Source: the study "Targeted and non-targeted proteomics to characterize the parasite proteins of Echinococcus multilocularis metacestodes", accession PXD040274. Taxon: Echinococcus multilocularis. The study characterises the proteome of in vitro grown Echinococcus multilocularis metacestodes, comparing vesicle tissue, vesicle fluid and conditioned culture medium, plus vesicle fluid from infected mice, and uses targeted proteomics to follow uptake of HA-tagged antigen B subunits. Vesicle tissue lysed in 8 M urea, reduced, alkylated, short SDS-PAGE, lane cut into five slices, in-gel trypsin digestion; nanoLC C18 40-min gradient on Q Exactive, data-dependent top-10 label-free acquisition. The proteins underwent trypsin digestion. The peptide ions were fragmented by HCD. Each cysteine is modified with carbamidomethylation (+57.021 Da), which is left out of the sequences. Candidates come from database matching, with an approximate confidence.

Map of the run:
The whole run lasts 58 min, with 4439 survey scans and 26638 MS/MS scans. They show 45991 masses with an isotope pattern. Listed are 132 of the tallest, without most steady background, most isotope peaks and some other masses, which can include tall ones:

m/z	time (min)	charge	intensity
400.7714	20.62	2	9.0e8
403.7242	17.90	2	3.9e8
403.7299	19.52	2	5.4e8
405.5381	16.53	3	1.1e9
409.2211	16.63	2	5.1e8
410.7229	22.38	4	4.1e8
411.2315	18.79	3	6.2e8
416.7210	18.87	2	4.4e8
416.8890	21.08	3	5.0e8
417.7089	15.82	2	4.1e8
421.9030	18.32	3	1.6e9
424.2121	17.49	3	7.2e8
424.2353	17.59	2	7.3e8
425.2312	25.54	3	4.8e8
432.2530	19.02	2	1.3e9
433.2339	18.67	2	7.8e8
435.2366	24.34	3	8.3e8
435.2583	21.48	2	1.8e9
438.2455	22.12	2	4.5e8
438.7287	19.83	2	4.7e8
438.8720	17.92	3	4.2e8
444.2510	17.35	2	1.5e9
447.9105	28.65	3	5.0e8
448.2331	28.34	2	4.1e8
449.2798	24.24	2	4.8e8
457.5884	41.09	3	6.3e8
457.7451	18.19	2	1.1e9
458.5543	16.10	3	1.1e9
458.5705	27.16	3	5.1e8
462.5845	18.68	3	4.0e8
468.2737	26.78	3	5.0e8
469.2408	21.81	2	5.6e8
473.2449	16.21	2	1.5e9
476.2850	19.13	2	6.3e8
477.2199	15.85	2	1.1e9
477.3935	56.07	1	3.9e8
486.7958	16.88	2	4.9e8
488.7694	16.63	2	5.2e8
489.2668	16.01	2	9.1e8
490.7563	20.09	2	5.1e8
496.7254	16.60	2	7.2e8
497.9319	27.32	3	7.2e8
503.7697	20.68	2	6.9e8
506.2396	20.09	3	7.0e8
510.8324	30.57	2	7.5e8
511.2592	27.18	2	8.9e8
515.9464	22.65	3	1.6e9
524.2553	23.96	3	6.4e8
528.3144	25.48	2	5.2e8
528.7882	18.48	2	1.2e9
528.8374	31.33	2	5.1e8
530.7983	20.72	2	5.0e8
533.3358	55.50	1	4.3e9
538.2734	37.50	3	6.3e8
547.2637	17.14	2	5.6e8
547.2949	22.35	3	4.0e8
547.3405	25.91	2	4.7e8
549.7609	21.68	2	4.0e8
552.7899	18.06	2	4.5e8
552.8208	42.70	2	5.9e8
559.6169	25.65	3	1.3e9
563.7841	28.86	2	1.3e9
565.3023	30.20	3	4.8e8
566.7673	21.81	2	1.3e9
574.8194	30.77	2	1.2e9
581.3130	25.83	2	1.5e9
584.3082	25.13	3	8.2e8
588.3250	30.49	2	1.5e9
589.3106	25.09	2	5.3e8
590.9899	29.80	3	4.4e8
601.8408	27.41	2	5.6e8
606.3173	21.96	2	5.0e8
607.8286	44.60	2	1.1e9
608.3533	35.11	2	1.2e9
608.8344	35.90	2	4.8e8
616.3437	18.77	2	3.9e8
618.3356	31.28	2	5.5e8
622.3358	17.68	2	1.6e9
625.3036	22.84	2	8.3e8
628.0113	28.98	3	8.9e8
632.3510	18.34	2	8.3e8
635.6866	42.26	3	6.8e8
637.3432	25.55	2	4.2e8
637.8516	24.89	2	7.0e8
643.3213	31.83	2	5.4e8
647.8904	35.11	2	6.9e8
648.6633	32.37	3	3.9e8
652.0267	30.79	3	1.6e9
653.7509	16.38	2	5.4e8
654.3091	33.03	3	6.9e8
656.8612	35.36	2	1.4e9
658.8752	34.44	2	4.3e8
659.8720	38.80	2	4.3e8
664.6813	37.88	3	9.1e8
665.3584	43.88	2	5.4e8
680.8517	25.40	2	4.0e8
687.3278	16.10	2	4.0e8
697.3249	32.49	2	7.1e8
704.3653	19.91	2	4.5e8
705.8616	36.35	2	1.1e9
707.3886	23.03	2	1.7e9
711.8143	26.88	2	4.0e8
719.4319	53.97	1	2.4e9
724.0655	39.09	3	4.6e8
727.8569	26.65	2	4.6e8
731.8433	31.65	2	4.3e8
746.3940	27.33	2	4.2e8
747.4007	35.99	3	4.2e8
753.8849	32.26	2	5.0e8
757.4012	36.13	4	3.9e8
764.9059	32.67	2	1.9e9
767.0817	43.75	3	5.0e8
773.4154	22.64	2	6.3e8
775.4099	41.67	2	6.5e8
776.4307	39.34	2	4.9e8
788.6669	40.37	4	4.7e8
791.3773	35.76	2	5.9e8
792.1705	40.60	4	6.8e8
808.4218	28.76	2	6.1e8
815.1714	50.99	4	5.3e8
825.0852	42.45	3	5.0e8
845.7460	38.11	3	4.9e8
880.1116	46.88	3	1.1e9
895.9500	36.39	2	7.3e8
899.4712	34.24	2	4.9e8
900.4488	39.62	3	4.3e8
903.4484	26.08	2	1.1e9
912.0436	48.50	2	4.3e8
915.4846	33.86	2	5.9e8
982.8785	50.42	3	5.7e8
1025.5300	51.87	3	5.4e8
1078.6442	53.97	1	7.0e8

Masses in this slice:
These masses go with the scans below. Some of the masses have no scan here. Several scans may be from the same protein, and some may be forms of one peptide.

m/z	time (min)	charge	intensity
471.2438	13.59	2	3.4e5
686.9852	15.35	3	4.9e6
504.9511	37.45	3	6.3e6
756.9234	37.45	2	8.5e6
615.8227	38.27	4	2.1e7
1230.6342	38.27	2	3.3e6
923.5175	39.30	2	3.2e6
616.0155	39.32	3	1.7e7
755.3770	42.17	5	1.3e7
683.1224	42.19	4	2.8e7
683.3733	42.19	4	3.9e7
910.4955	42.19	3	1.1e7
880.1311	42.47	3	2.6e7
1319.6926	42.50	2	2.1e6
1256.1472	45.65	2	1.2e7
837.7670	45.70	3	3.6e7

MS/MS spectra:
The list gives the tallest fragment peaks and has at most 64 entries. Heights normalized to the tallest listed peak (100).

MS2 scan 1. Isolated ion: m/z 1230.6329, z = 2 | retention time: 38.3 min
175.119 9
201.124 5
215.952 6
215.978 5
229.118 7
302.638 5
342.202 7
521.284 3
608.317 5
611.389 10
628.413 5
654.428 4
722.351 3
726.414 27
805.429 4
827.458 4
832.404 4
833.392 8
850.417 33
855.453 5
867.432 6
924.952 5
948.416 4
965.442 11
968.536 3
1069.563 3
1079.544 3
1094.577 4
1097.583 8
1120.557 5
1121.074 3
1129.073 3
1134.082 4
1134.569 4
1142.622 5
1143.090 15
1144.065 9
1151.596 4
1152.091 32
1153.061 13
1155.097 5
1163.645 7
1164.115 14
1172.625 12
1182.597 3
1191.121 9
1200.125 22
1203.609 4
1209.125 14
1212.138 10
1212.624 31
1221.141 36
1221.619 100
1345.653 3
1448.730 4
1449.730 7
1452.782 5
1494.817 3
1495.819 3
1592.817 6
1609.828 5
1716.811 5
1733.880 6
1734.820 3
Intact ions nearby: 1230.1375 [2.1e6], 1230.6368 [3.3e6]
Possible sequences:
#1 DILLRDELEQLRDQNSAQFR picked at isotope +1 | 0.99
Protein: NADH cytochrome b5 reductase 3 (EmuJ_000865900, A0A068YCN9)
Fragment annotation: y1 at 175.119 | y4 at 521.284 | y5 at 608.317 | y6 at 722.351 | y7 at 850.417 | y8 at 965.442 | y14 at 1733.880 | y14(2+) at 867.432 | y15(2+) at 924.952 | y19(2+) at 1172.625 | b2 at 229.118 | b3 at 342.202 | b5 at 611.389 | b6 at 726.414 | b7 at 855.453 | b8 at 968.536 | b9 at 1097.583 | b12 at 1494.817 | b13(2+) at 805.429 | b19(2+) at 1143.090 | y7-18 at 832.404 | y7-17 at 833.392 | y8-17 at 948.416 | y11-17 at 1345.653 | y14-17 at 1716.811 | y19-17(2+) at 1164.115 | b13-17 at 1592.817 | b19-18(2+) at 1134.082 | b19-17(2+) at 1134.569 | a2 at 201.124 | a7 at 827.458 | prec-18(2+) at 1221.141 | prec-17(2+) at 1221.619 | b12+i at 1495.819

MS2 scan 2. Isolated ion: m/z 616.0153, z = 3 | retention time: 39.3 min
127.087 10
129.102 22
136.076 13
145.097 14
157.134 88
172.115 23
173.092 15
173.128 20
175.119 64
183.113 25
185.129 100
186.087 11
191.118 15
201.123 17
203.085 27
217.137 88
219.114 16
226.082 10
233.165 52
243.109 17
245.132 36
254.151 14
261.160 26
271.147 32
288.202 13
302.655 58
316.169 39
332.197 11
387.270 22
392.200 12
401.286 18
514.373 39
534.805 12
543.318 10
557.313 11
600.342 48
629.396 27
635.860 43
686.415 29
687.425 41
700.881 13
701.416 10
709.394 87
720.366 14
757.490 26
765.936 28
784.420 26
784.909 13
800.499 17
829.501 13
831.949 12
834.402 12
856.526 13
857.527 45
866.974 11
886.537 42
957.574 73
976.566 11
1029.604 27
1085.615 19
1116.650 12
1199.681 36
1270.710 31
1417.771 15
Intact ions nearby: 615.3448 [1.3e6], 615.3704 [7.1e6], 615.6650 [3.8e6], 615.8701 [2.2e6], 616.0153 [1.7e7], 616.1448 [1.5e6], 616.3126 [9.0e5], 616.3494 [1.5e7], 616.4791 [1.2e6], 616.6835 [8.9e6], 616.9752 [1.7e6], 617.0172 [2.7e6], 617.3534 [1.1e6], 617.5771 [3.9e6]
Possible sequences:
#1 IAMIFANQAEKDILLR | 0.99
Protein: NADH cytochrome b5 reductase 3 (EmuJ_000865900, A0A068YCN9)
Fragment annotation: y1 at 175.119 | y2 at 288.202 | y3 at 401.286 | y4 at 514.373 | y5 at 629.396 | y6 at 757.490 | y7 at 886.537 | y8 at 957.574 | y9(2+) at 543.318 | y10 at 1199.681 | y10(2+) at 600.342 | y11 at 1270.710 | y11(2+) at 635.860 | y12 at 1417.771 | y12(2+) at 709.394 | y13(2+) at 765.936 | y15(2+) at 866.974 | b2 at 185.129 | b3 at 316.169 | y9-17(2+) at 534.805 | y12-17(2+) at 700.881 | a2 at 157.134 | int. AN at 186.087 | int. FA-28 at 191.118 | int. AM at 203.085 | int. MI-28 at 217.137 | int. FA at 219.114 | int. IF-28 at 233.165 | int. NQ at 243.109 | int. MI at 245.132 | int. IF at 261.160 | int. IFA at 332.197 | int. MIF at 392.200

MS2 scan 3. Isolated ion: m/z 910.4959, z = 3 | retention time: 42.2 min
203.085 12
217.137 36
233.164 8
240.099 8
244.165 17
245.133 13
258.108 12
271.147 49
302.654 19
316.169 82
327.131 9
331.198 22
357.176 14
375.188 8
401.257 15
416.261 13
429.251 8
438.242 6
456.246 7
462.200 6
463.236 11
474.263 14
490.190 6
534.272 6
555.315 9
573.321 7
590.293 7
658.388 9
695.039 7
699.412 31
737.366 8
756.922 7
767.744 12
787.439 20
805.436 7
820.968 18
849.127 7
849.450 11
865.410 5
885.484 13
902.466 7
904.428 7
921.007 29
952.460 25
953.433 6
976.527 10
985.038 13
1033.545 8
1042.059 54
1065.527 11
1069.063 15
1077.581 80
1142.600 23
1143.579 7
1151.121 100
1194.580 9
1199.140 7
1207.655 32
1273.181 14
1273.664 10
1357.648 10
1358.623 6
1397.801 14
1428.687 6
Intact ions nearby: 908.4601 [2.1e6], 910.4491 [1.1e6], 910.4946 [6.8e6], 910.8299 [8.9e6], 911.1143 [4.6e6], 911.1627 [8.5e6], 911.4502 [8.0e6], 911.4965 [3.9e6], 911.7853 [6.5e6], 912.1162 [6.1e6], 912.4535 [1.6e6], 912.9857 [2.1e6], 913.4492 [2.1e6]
Compared with scan 2, the neutral mass is about 883.44 Da heavier. Recurring here: that scan's b3. Shifted by that mass, divided by the ion's charge: scan 2's y4 to 1397.801 (y11 here), y9(2+) to 985.038 (y16(2+) here), y10(2+) to 1042.059 (y17(2+) here), y11(2+) to 1077.581 (y18(2+) here), y12(2+) to 1151.121 (y19(2+) here).
Possible sequences:
#1 IAMIFANQAEKDILLRDELEQLR | 0.99
Protein: NADH cytochrome b5 reductase 3 (EmuJ_000865900, A0A068YCN9)
Fragment annotation: y3 at 416.261 | y5 at 658.388 | y6 at 787.439 | y7 at 902.466 | y11 at 1397.801 | y11(2+) at 699.412 | y12(2+) at 756.922 | y13(2+) at 820.968 | y14(2+) at 885.484 | y15(2+) at 921.007 | y16(2+) at 985.038 | y17(2+) at 1042.059 | y18(2+) at 1077.581 | y19(2+) at 1151.121 | y20(2+) at 1207.655 | y20(3+) at 805.436 | y21(2+) at 1273.181 | b3 at 316.169 | b4 at 429.251 | y16-17(2+) at 976.527 | y17-17(2+) at 1033.545 | y18-17(2+) at 1069.063 | y19-17(2+) at 1142.600 | y20-17(2+) at 1199.140 | a4 at 401.257 | int. AM at 203.085 | int. MI-28 at 217.137 | int. EQ-18 at 240.099 | int. MI at 245.133 | int. EQ at 258.108 | int. AMIF at 463.236
Probable co-eluting peptide: STSVVVIPDNYQAYEISQFCVSPK [z=3] - y2 at 244.165 | y3 at 331.198 | b4 at 375.188 | b6 at 573.321 | y5 at 590.293 | y6 at 737.366 | y8 at 952.460 | y10 at 1194.580 | y11 at 1357.648 | y12 at 1428.687

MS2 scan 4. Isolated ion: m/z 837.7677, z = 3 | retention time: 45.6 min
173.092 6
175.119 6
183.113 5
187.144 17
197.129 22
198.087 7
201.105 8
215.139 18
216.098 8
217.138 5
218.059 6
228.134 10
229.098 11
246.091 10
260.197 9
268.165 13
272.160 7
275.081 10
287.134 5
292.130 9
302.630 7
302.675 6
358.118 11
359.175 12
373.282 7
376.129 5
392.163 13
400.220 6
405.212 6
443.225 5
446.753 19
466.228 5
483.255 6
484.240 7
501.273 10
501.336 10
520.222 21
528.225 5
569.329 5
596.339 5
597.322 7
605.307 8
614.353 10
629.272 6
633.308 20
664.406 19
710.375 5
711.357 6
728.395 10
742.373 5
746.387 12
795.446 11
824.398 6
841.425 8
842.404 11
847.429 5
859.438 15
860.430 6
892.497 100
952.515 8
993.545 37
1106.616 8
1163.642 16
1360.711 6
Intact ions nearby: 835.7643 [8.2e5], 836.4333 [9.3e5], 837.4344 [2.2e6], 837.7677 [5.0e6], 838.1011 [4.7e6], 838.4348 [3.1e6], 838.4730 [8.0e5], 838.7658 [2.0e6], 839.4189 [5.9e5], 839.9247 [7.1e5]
Possible sequences:
#1 LTATNINMICGGTGLTPMYQLLK picked at isotope +1 | 0.99
Protein: NADH cytochrome b5 reductase 3 (EmuJ_000865900, A0A068YCN9)
Fragment annotation: y2 at 260.197 | y3 at 373.282 | y3(2+) at 187.144 | y4 at 501.336 | y5 at 664.406 | y6 at 795.446 | y7 at 892.497 | y7(2+) at 446.753 | y8 at 993.545 | y10 at 1163.642 | y20(3+) at 742.373 | b2 at 215.139 | b5 at 501.273 | b6 at 614.353 | b7 at 728.395 | b8 at 859.438 | b2-18 at 197.129 | b3-18 at 268.165 | b5-18 at 483.255 | b5-17 at 484.240 | b6-18 at 596.339 | b6-17 at 597.322 | b8-18 at 841.425 | b8-17 at 842.404 | int. TA at 173.092 | int. TN-18 at 198.087 | int. TN at 216.098 | int. CG at 218.059 | int. NI at 228.134 | int. NM at 246.091 | int. TGL at 272.160 | int. CGG at 275.081 | int. ATN at 287.134 | int. YQ at 292.130 | int. INM at 359.175 | int. CGGT at 376.129 | int. PMY at 392.163 | int. ATNI at 400.220 | int. YQL at 405.212 | int. TNIN at 443.225 | int. PMYQ at 520.222 | int. PMYQL at 633.308 | int. PMYQLL at 746.387

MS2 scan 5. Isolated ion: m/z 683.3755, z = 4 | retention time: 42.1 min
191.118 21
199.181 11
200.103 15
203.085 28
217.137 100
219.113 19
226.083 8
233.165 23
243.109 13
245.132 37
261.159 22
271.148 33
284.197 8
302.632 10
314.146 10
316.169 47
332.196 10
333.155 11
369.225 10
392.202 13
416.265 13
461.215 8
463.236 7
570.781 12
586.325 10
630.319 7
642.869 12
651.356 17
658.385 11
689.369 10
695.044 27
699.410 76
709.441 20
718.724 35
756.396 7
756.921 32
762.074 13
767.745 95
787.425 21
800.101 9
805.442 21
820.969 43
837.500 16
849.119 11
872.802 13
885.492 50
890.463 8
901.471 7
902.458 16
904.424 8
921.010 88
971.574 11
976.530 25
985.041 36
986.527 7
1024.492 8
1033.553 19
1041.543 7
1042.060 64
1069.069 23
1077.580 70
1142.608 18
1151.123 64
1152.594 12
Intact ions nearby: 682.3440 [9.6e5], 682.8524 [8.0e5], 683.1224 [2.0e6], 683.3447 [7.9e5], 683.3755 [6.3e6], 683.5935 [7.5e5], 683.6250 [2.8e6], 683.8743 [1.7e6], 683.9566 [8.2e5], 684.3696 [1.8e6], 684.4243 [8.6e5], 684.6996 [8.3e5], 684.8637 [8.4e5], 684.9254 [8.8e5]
Possible sequences:
#1 IAMIFANQAEKDILLRDELEQLR picked at isotope +1 | 0.99
Protein: NADH cytochrome b5 reductase 3 (EmuJ_000865900, A0A068YCN9)
Fragment annotation: y3 at 416.265 | y5 at 658.385 | y6 at 787.425 | y7 at 902.458 | y9(2+) at 586.325 | y10(2+) at 642.869 | y11(2+) at 699.410 | y12(2+) at 756.921 | y13(2+) at 820.969 | y14(2+) at 885.492 | y15(2+) at 921.010 | y16(2+) at 985.041 | y17(2+) at 1042.060 | y17(3+) at 695.044 | y18(2+) at 1077.580 | y18(3+) at 718.724 | y19(2+) at 1151.123 | y19(3+) at 767.745 | y20(3+) at 805.442 | y21(3+) at 849.119 | y22(3+) at 872.802 | b3 at 316.169 | y8-17 at 1041.543 | y16-17(2+) at 976.530 | y17-17(2+) at 1033.553 | y18-17(2+) at 1069.069 | y19-17(2+) at 1142.608 | int. FA-28 at 191.118 | int. QA at 200.103 | int. AM at 203.085 | int. MI-28 at 217.137 | int. FA at 219.113 | int. IF-28 at 233.165 | int. NQ at 243.109 | int. MI at 245.132 | int. IF at 261.159 | int. ANQ at 314.146 | int. IFA at 332.196 | int. FAN at 333.155 | int. MIF at 392.202 | int. FANQ at 461.215 | int. AMIF at 463.236

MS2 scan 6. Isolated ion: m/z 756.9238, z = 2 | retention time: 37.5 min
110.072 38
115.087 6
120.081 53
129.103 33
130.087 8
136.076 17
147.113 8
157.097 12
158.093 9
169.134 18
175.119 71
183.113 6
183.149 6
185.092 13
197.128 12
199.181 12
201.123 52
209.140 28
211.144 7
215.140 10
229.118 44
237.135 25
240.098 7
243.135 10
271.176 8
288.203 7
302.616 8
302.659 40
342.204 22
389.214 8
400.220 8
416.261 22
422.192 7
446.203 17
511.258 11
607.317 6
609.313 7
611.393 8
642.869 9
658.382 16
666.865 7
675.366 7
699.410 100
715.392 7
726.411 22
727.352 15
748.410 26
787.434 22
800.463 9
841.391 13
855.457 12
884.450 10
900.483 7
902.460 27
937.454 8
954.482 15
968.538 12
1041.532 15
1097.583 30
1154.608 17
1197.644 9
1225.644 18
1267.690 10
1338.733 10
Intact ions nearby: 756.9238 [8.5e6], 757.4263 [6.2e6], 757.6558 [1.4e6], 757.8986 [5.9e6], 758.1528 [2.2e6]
Compared with scan 3, this peptide measures about 1216.63 Da lighter. The peaks in common include that scan's y3, y5, y6, y7 and y11(2+).
Possible sequences:
#1 DILLRDELEQLR | 0.99
Protein: NADH cytochrome b5 reductase 3 (EmuJ_000865900, A0A068YCN9)
Fragment annotation: y1 at 175.119 | y2 at 288.203 | y3 at 416.261 | y5 at 658.382 | y6 at 787.434 | y7 at 902.460 | y10(2+) at 642.869 | y11(2+) at 699.410 | b2 at 229.118 | b3 at 342.204 | b5 at 611.393 | b6 at 726.411 | b7 at 855.457 | b8 at 968.538 | b9 at 1097.583 | b10 at 1225.644 | b11 at 1338.733 | y1-17 at 158.093 | y2-17 at 271.176 | y7-18 at 884.450 | y8-17 at 1041.532 | y9-17 at 1154.608 | y10-17 at 1267.690 | a2 at 201.123 | a10 at 1197.644 | prec-17(2+) at 748.410 | int. EL-28 at 215.140 | int. EL at 243.135
Probable co-eluting peptide: HVADLAGNKDVVLPVPSFNVLNGGSHAGNK [z=4] - y1 at 147.113 | b2 at 237.135 | y4 at 389.214 | b6 at 607.317 | y8 at 727.352 | y9 at 841.391 | y10 at 954.482

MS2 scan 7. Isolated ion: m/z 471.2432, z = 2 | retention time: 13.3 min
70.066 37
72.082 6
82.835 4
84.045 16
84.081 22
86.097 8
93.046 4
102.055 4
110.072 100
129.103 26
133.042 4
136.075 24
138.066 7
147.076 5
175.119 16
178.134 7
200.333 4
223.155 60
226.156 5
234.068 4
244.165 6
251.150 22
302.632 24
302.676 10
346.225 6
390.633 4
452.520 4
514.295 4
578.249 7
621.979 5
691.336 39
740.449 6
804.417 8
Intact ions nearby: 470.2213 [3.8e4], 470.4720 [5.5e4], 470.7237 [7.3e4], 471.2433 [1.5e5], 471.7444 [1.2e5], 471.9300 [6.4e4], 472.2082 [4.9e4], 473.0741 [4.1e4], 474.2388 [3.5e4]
Possible sequences:
#1 HILNSSDR | 0.98
Protein: NADH cytochrome b5 reductase 3 (EmuJ_000865900, A0A068YCN9)
Fragment annotation: y1 at 175.119 | y5 at 578.249 | y6 at 691.336 | y7 at 804.417 | b2 at 251.150 | b3-18 at 346.225 | a2 at 223.155 | immonium L/I at 86.097 | immonium H at 110.072

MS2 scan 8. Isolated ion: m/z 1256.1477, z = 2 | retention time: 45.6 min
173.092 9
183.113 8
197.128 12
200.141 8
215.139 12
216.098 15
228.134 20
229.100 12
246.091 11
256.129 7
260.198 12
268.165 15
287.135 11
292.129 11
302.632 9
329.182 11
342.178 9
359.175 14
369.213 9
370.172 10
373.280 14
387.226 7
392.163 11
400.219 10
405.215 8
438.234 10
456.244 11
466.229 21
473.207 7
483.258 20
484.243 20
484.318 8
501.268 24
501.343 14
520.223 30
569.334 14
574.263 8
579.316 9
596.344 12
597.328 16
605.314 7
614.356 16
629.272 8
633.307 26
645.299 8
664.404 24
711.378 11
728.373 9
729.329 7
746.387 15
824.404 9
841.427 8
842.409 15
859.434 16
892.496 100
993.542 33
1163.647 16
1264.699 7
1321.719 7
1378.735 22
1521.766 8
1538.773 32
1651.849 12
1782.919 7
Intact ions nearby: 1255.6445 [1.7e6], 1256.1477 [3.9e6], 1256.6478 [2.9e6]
Possible sequences:
#1 LTATNINMICGGTGLTPMYQLLK picked at isotope +1 | 0.99
Protein: NADH cytochrome b5 reductase 3 (EmuJ_000865900, A0A068YCN9)
Fragment annotation: y2 at 260.198 | y3 at 373.280 | y4 at 501.343 | y5 at 664.404 | y7 at 892.496 | y8 at 993.542 | y10 at 1163.647 | y11 at 1264.699 | y12 at 1321.719 | y13 at 1378.735 | y14 at 1538.773 | y15 at 1651.849 | y16 at 1782.919 | b2 at 215.139 | b4 at 387.226 | b5 at 501.268 | b6 at 614.356 | b8 at 859.434 | y4-17 at 484.318 | y14-17 at 1521.766 | b2-18 at 197.128 | b3-18 at 268.165 | b4-18 at 369.213 | b5-18 at 483.258 | b5-17 at 484.243 | b6-18 at 596.344 | b6-17 at 597.328 | b7-17 at 711.378 | b8-18 at 841.427 | b8-17 at 842.409 | int. TA at 173.092 | int. NI-28 at 200.141 | int. TN at 216.098 | int. NI at 228.134 | int. PM at 229.100 | int. NM at 246.091 | int. ATN at 287.135 | int. YQ at 292.129 | int. TNI at 329.182 | int. NIN at 342.178 | int. INM at 359.175 | int. PMY at 392.163 | int. ATNI at 400.219 | int. YQL at 405.215 | int. PMYQ at 520.223 | int. PMYQL at 633.307 | int. PMYQLL at 746.387

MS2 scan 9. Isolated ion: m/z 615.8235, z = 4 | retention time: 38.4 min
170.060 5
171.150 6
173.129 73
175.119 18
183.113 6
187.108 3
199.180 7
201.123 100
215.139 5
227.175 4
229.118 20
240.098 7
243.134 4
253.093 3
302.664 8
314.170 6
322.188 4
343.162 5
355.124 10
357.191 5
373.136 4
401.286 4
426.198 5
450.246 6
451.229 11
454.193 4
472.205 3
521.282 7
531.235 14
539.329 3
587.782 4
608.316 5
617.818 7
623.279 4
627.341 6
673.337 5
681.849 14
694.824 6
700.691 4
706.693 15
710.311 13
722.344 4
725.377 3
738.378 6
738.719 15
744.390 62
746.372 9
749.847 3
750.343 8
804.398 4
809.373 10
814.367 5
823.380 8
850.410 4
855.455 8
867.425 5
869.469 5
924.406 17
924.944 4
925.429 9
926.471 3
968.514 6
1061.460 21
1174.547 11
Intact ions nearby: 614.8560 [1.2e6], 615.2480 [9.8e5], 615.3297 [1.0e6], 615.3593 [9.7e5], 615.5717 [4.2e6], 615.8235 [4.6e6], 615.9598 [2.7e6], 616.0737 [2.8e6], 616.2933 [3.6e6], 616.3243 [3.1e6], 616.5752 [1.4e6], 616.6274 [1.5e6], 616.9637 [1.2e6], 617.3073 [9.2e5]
Possible sequences:
#1 DILLRDELEQLRDQNSAQFR picked at isotope +1 | 0.99
Protein: NADH cytochrome b5 reductase 3 (EmuJ_000865900, A0A068YCN9)
Fragment annotation: y1 at 175.119 | y2 at 322.188 | y3 at 450.246 | y4 at 521.282 | y5 at 608.316 | y7 at 850.410 | y10(2+) at 617.818 | y11(2+) at 681.849 | y12(2+) at 746.372 | y14(2+) at 867.425 | y15(2+) at 924.944 | y17(3+) at 706.693 | y18(3+) at 744.390 | b2 at 229.118 | b7 at 855.455 | b14(2+) at 869.469 | y11-17(2+) at 673.337 | a2 at 201.123 | int. IL-28 at 199.180 | int. EL-28 at 215.139 | int. IL at 227.175 | int. EL at 243.134

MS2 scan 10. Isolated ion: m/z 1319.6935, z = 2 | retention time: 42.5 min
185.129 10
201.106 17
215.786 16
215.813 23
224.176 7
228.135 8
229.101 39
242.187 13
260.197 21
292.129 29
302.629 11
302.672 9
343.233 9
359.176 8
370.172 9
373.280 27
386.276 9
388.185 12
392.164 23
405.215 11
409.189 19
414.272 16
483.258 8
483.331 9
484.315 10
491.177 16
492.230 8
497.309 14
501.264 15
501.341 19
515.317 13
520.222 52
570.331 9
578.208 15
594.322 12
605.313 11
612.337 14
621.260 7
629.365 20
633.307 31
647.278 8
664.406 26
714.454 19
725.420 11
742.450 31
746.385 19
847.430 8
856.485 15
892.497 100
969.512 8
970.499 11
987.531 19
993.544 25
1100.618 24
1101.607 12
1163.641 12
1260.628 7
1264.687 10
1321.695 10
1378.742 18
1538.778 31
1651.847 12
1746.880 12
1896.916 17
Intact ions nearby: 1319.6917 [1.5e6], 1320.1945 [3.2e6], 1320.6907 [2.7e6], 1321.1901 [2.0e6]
Possible sequences:
#1 KLTATNINMICGGTGLTPMYQLLK | 0.99
Protein: NADH cytochrome b5 reductase 3 (EmuJ_000865900, A0A068YCN9)
Fragment annotation: y2 at 260.197 | y3 at 373.280 | y4 at 501.341 | y5 at 664.406 | y7 at 892.497 | y8 at 993.544 | y10 at 1163.641 | y11 at 1264.687 | y12 at 1321.695 | y13 at 1378.742 | y14 at 1538.778 | y15 at 1651.847 | y17 at 1896.916 | b2 at 242.187 | b3 at 343.233 | b4 at 414.272 | b5 at 515.317 | b6 at 629.365 | b7 at 742.450 | b8 at 856.485 | b9 at 987.531 | b10 at 1100.618 | b11 at 1260.628 | b17 at 1746.880 | y4-18 at 483.331 | y4-17 at 484.315 | b2-18 at 224.176 | b5-18 at 497.309 | b6-17 at 612.337 | b7-17 at 725.420 | b9-18 at 969.512 | b9-17 at 970.499 | a4 at 386.276 | a7 at 714.454 | int. PM-28 at 201.106 | int. NI at 228.135 | int. PM at 229.101 | int. YQ at 292.129 | int. INM at 359.176 | int. TATN at 388.185 | int. PMY at 392.164 | int. YQL at 405.215 | int. PMYQ at 520.222 | int. PMYQL at 633.307

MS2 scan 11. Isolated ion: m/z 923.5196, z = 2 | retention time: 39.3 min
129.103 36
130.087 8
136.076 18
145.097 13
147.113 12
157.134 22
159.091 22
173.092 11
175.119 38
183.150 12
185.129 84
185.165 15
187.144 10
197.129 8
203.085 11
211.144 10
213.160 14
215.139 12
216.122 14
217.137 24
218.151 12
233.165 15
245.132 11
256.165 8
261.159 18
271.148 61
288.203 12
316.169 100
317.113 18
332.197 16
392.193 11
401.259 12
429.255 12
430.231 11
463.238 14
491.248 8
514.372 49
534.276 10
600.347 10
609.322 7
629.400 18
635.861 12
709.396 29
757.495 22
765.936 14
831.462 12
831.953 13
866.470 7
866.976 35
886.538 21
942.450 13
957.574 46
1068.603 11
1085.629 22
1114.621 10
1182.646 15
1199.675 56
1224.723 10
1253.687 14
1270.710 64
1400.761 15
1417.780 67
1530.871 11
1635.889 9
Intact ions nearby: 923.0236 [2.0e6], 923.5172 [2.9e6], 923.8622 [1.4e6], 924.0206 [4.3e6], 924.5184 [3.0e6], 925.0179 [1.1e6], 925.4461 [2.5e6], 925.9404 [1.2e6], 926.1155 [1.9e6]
The same neutral mass as scan 2, in a different charge state and at about the same time. The peaks in common include that scan's y10, y10(2+), y11, y11(2+), y12, y12(2+), y13(2+) and y15(2+).
Possible sequences:
#1 IAMIFANQAEKDILLR | 0.99
Protein: NADH cytochrome b5 reductase 3 (EmuJ_000865900, A0A068YCN9)
Fragment annotation: y1 at 175.119 | y2 at 288.203 | y4 at 514.372 | y5 at 629.400 | y6 at 757.495 | y7 at 886.538 | y8 at 957.574 | y9 at 1085.629 | y10 at 1199.675 | y10(2+) at 600.347 | y11 at 1270.710 | y11(2+) at 635.861 | y12 at 1417.780 | y12(2+) at 709.396 | y13 at 1530.871 | y13(2+) at 765.936 | y14(2+) at 831.462 | y15(2+) at 866.976 | b2 at 185.129 | b3 at 316.169 | b4 at 429.255 | b11(2+) at 609.322 | y9-17 at 1068.603 | y10-17 at 1182.646 | y11-17 at 1253.687 | y12-17 at 1400.761 | a2 at 157.134 | a4 at 401.259 | int. AM at 203.085 | int. MI-28 at 217.137 | int. IF-28 at 233.165 | int. MI at 245.132 | int. IF at 261.159 | int. IFA at 332.197 | int. AMIF at 463.238

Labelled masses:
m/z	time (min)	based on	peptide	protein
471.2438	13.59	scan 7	HILNSSDR	NADH cytochrome b5 reductase 3 (A0A068YCN9)
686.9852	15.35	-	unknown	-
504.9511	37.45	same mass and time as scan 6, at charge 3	DILLRDELEQLR	NADH cytochrome b5 reductase 3 (A0A068YCN9)
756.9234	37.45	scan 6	DILLRDELEQLR	NADH cytochrome b5 reductase 3 (A0A068YCN9)
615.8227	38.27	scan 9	DILLRDELEQLRDQNSAQFR picked at isotope +1	NADH cytochrome b5 reductase 3 (A0A068YCN9)
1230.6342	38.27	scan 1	DILLRDELEQLRDQNSAQFR picked at isotope +1	NADH cytochrome b5 reductase 3 (A0A068YCN9)
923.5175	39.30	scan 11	IAMIFANQAEKDILLR	NADH cytochrome b5 reductase 3 (A0A068YCN9)
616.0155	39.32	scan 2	IAMIFANQAEKDILLR	NADH cytochrome b5 reductase 3 (A0A068YCN9)
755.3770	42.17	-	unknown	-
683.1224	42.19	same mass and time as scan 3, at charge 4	IAMIFANQAEKDILLRDELEQLR	NADH cytochrome b5 reductase 3 (A0A068YCN9)
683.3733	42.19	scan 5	IAMIFANQAEKDILLRDELEQLR picked at isotope +1	NADH cytochrome b5 reductase 3 (A0A068YCN9)
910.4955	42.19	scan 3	IAMIFANQAEKDILLRDELEQLR	NADH cytochrome b5 reductase 3 (A0A068YCN9)
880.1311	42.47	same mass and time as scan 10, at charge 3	KLTATNINMICGGTGLTPMYQLLK	NADH cytochrome b5 reductase 3 (A0A068YCN9)
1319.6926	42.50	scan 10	KLTATNINMICGGTGLTPMYQLLK	NADH cytochrome b5 reductase 3 (A0A068YCN9)
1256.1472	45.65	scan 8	LTATNINMICGGTGLTPMYQLLK picked at isotope +1	NADH cytochrome b5 reductase 3 (A0A068YCN9)
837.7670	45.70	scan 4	LTATNINMICGGTGLTPMYQLLK picked at isotope +1	NADH cytochrome b5 reductase 3 (A0A068YCN9)

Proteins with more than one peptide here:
- Scans 1, 2, 3, 4, 5, 6, 7, 8, 9, 10 and 11: 7 peptides of NADH cytochrome b5 reductase 3 (EmuJ_000865900, A0A068YCN9). These scans cover residues 197-228 and 231-261 of its 328 residues.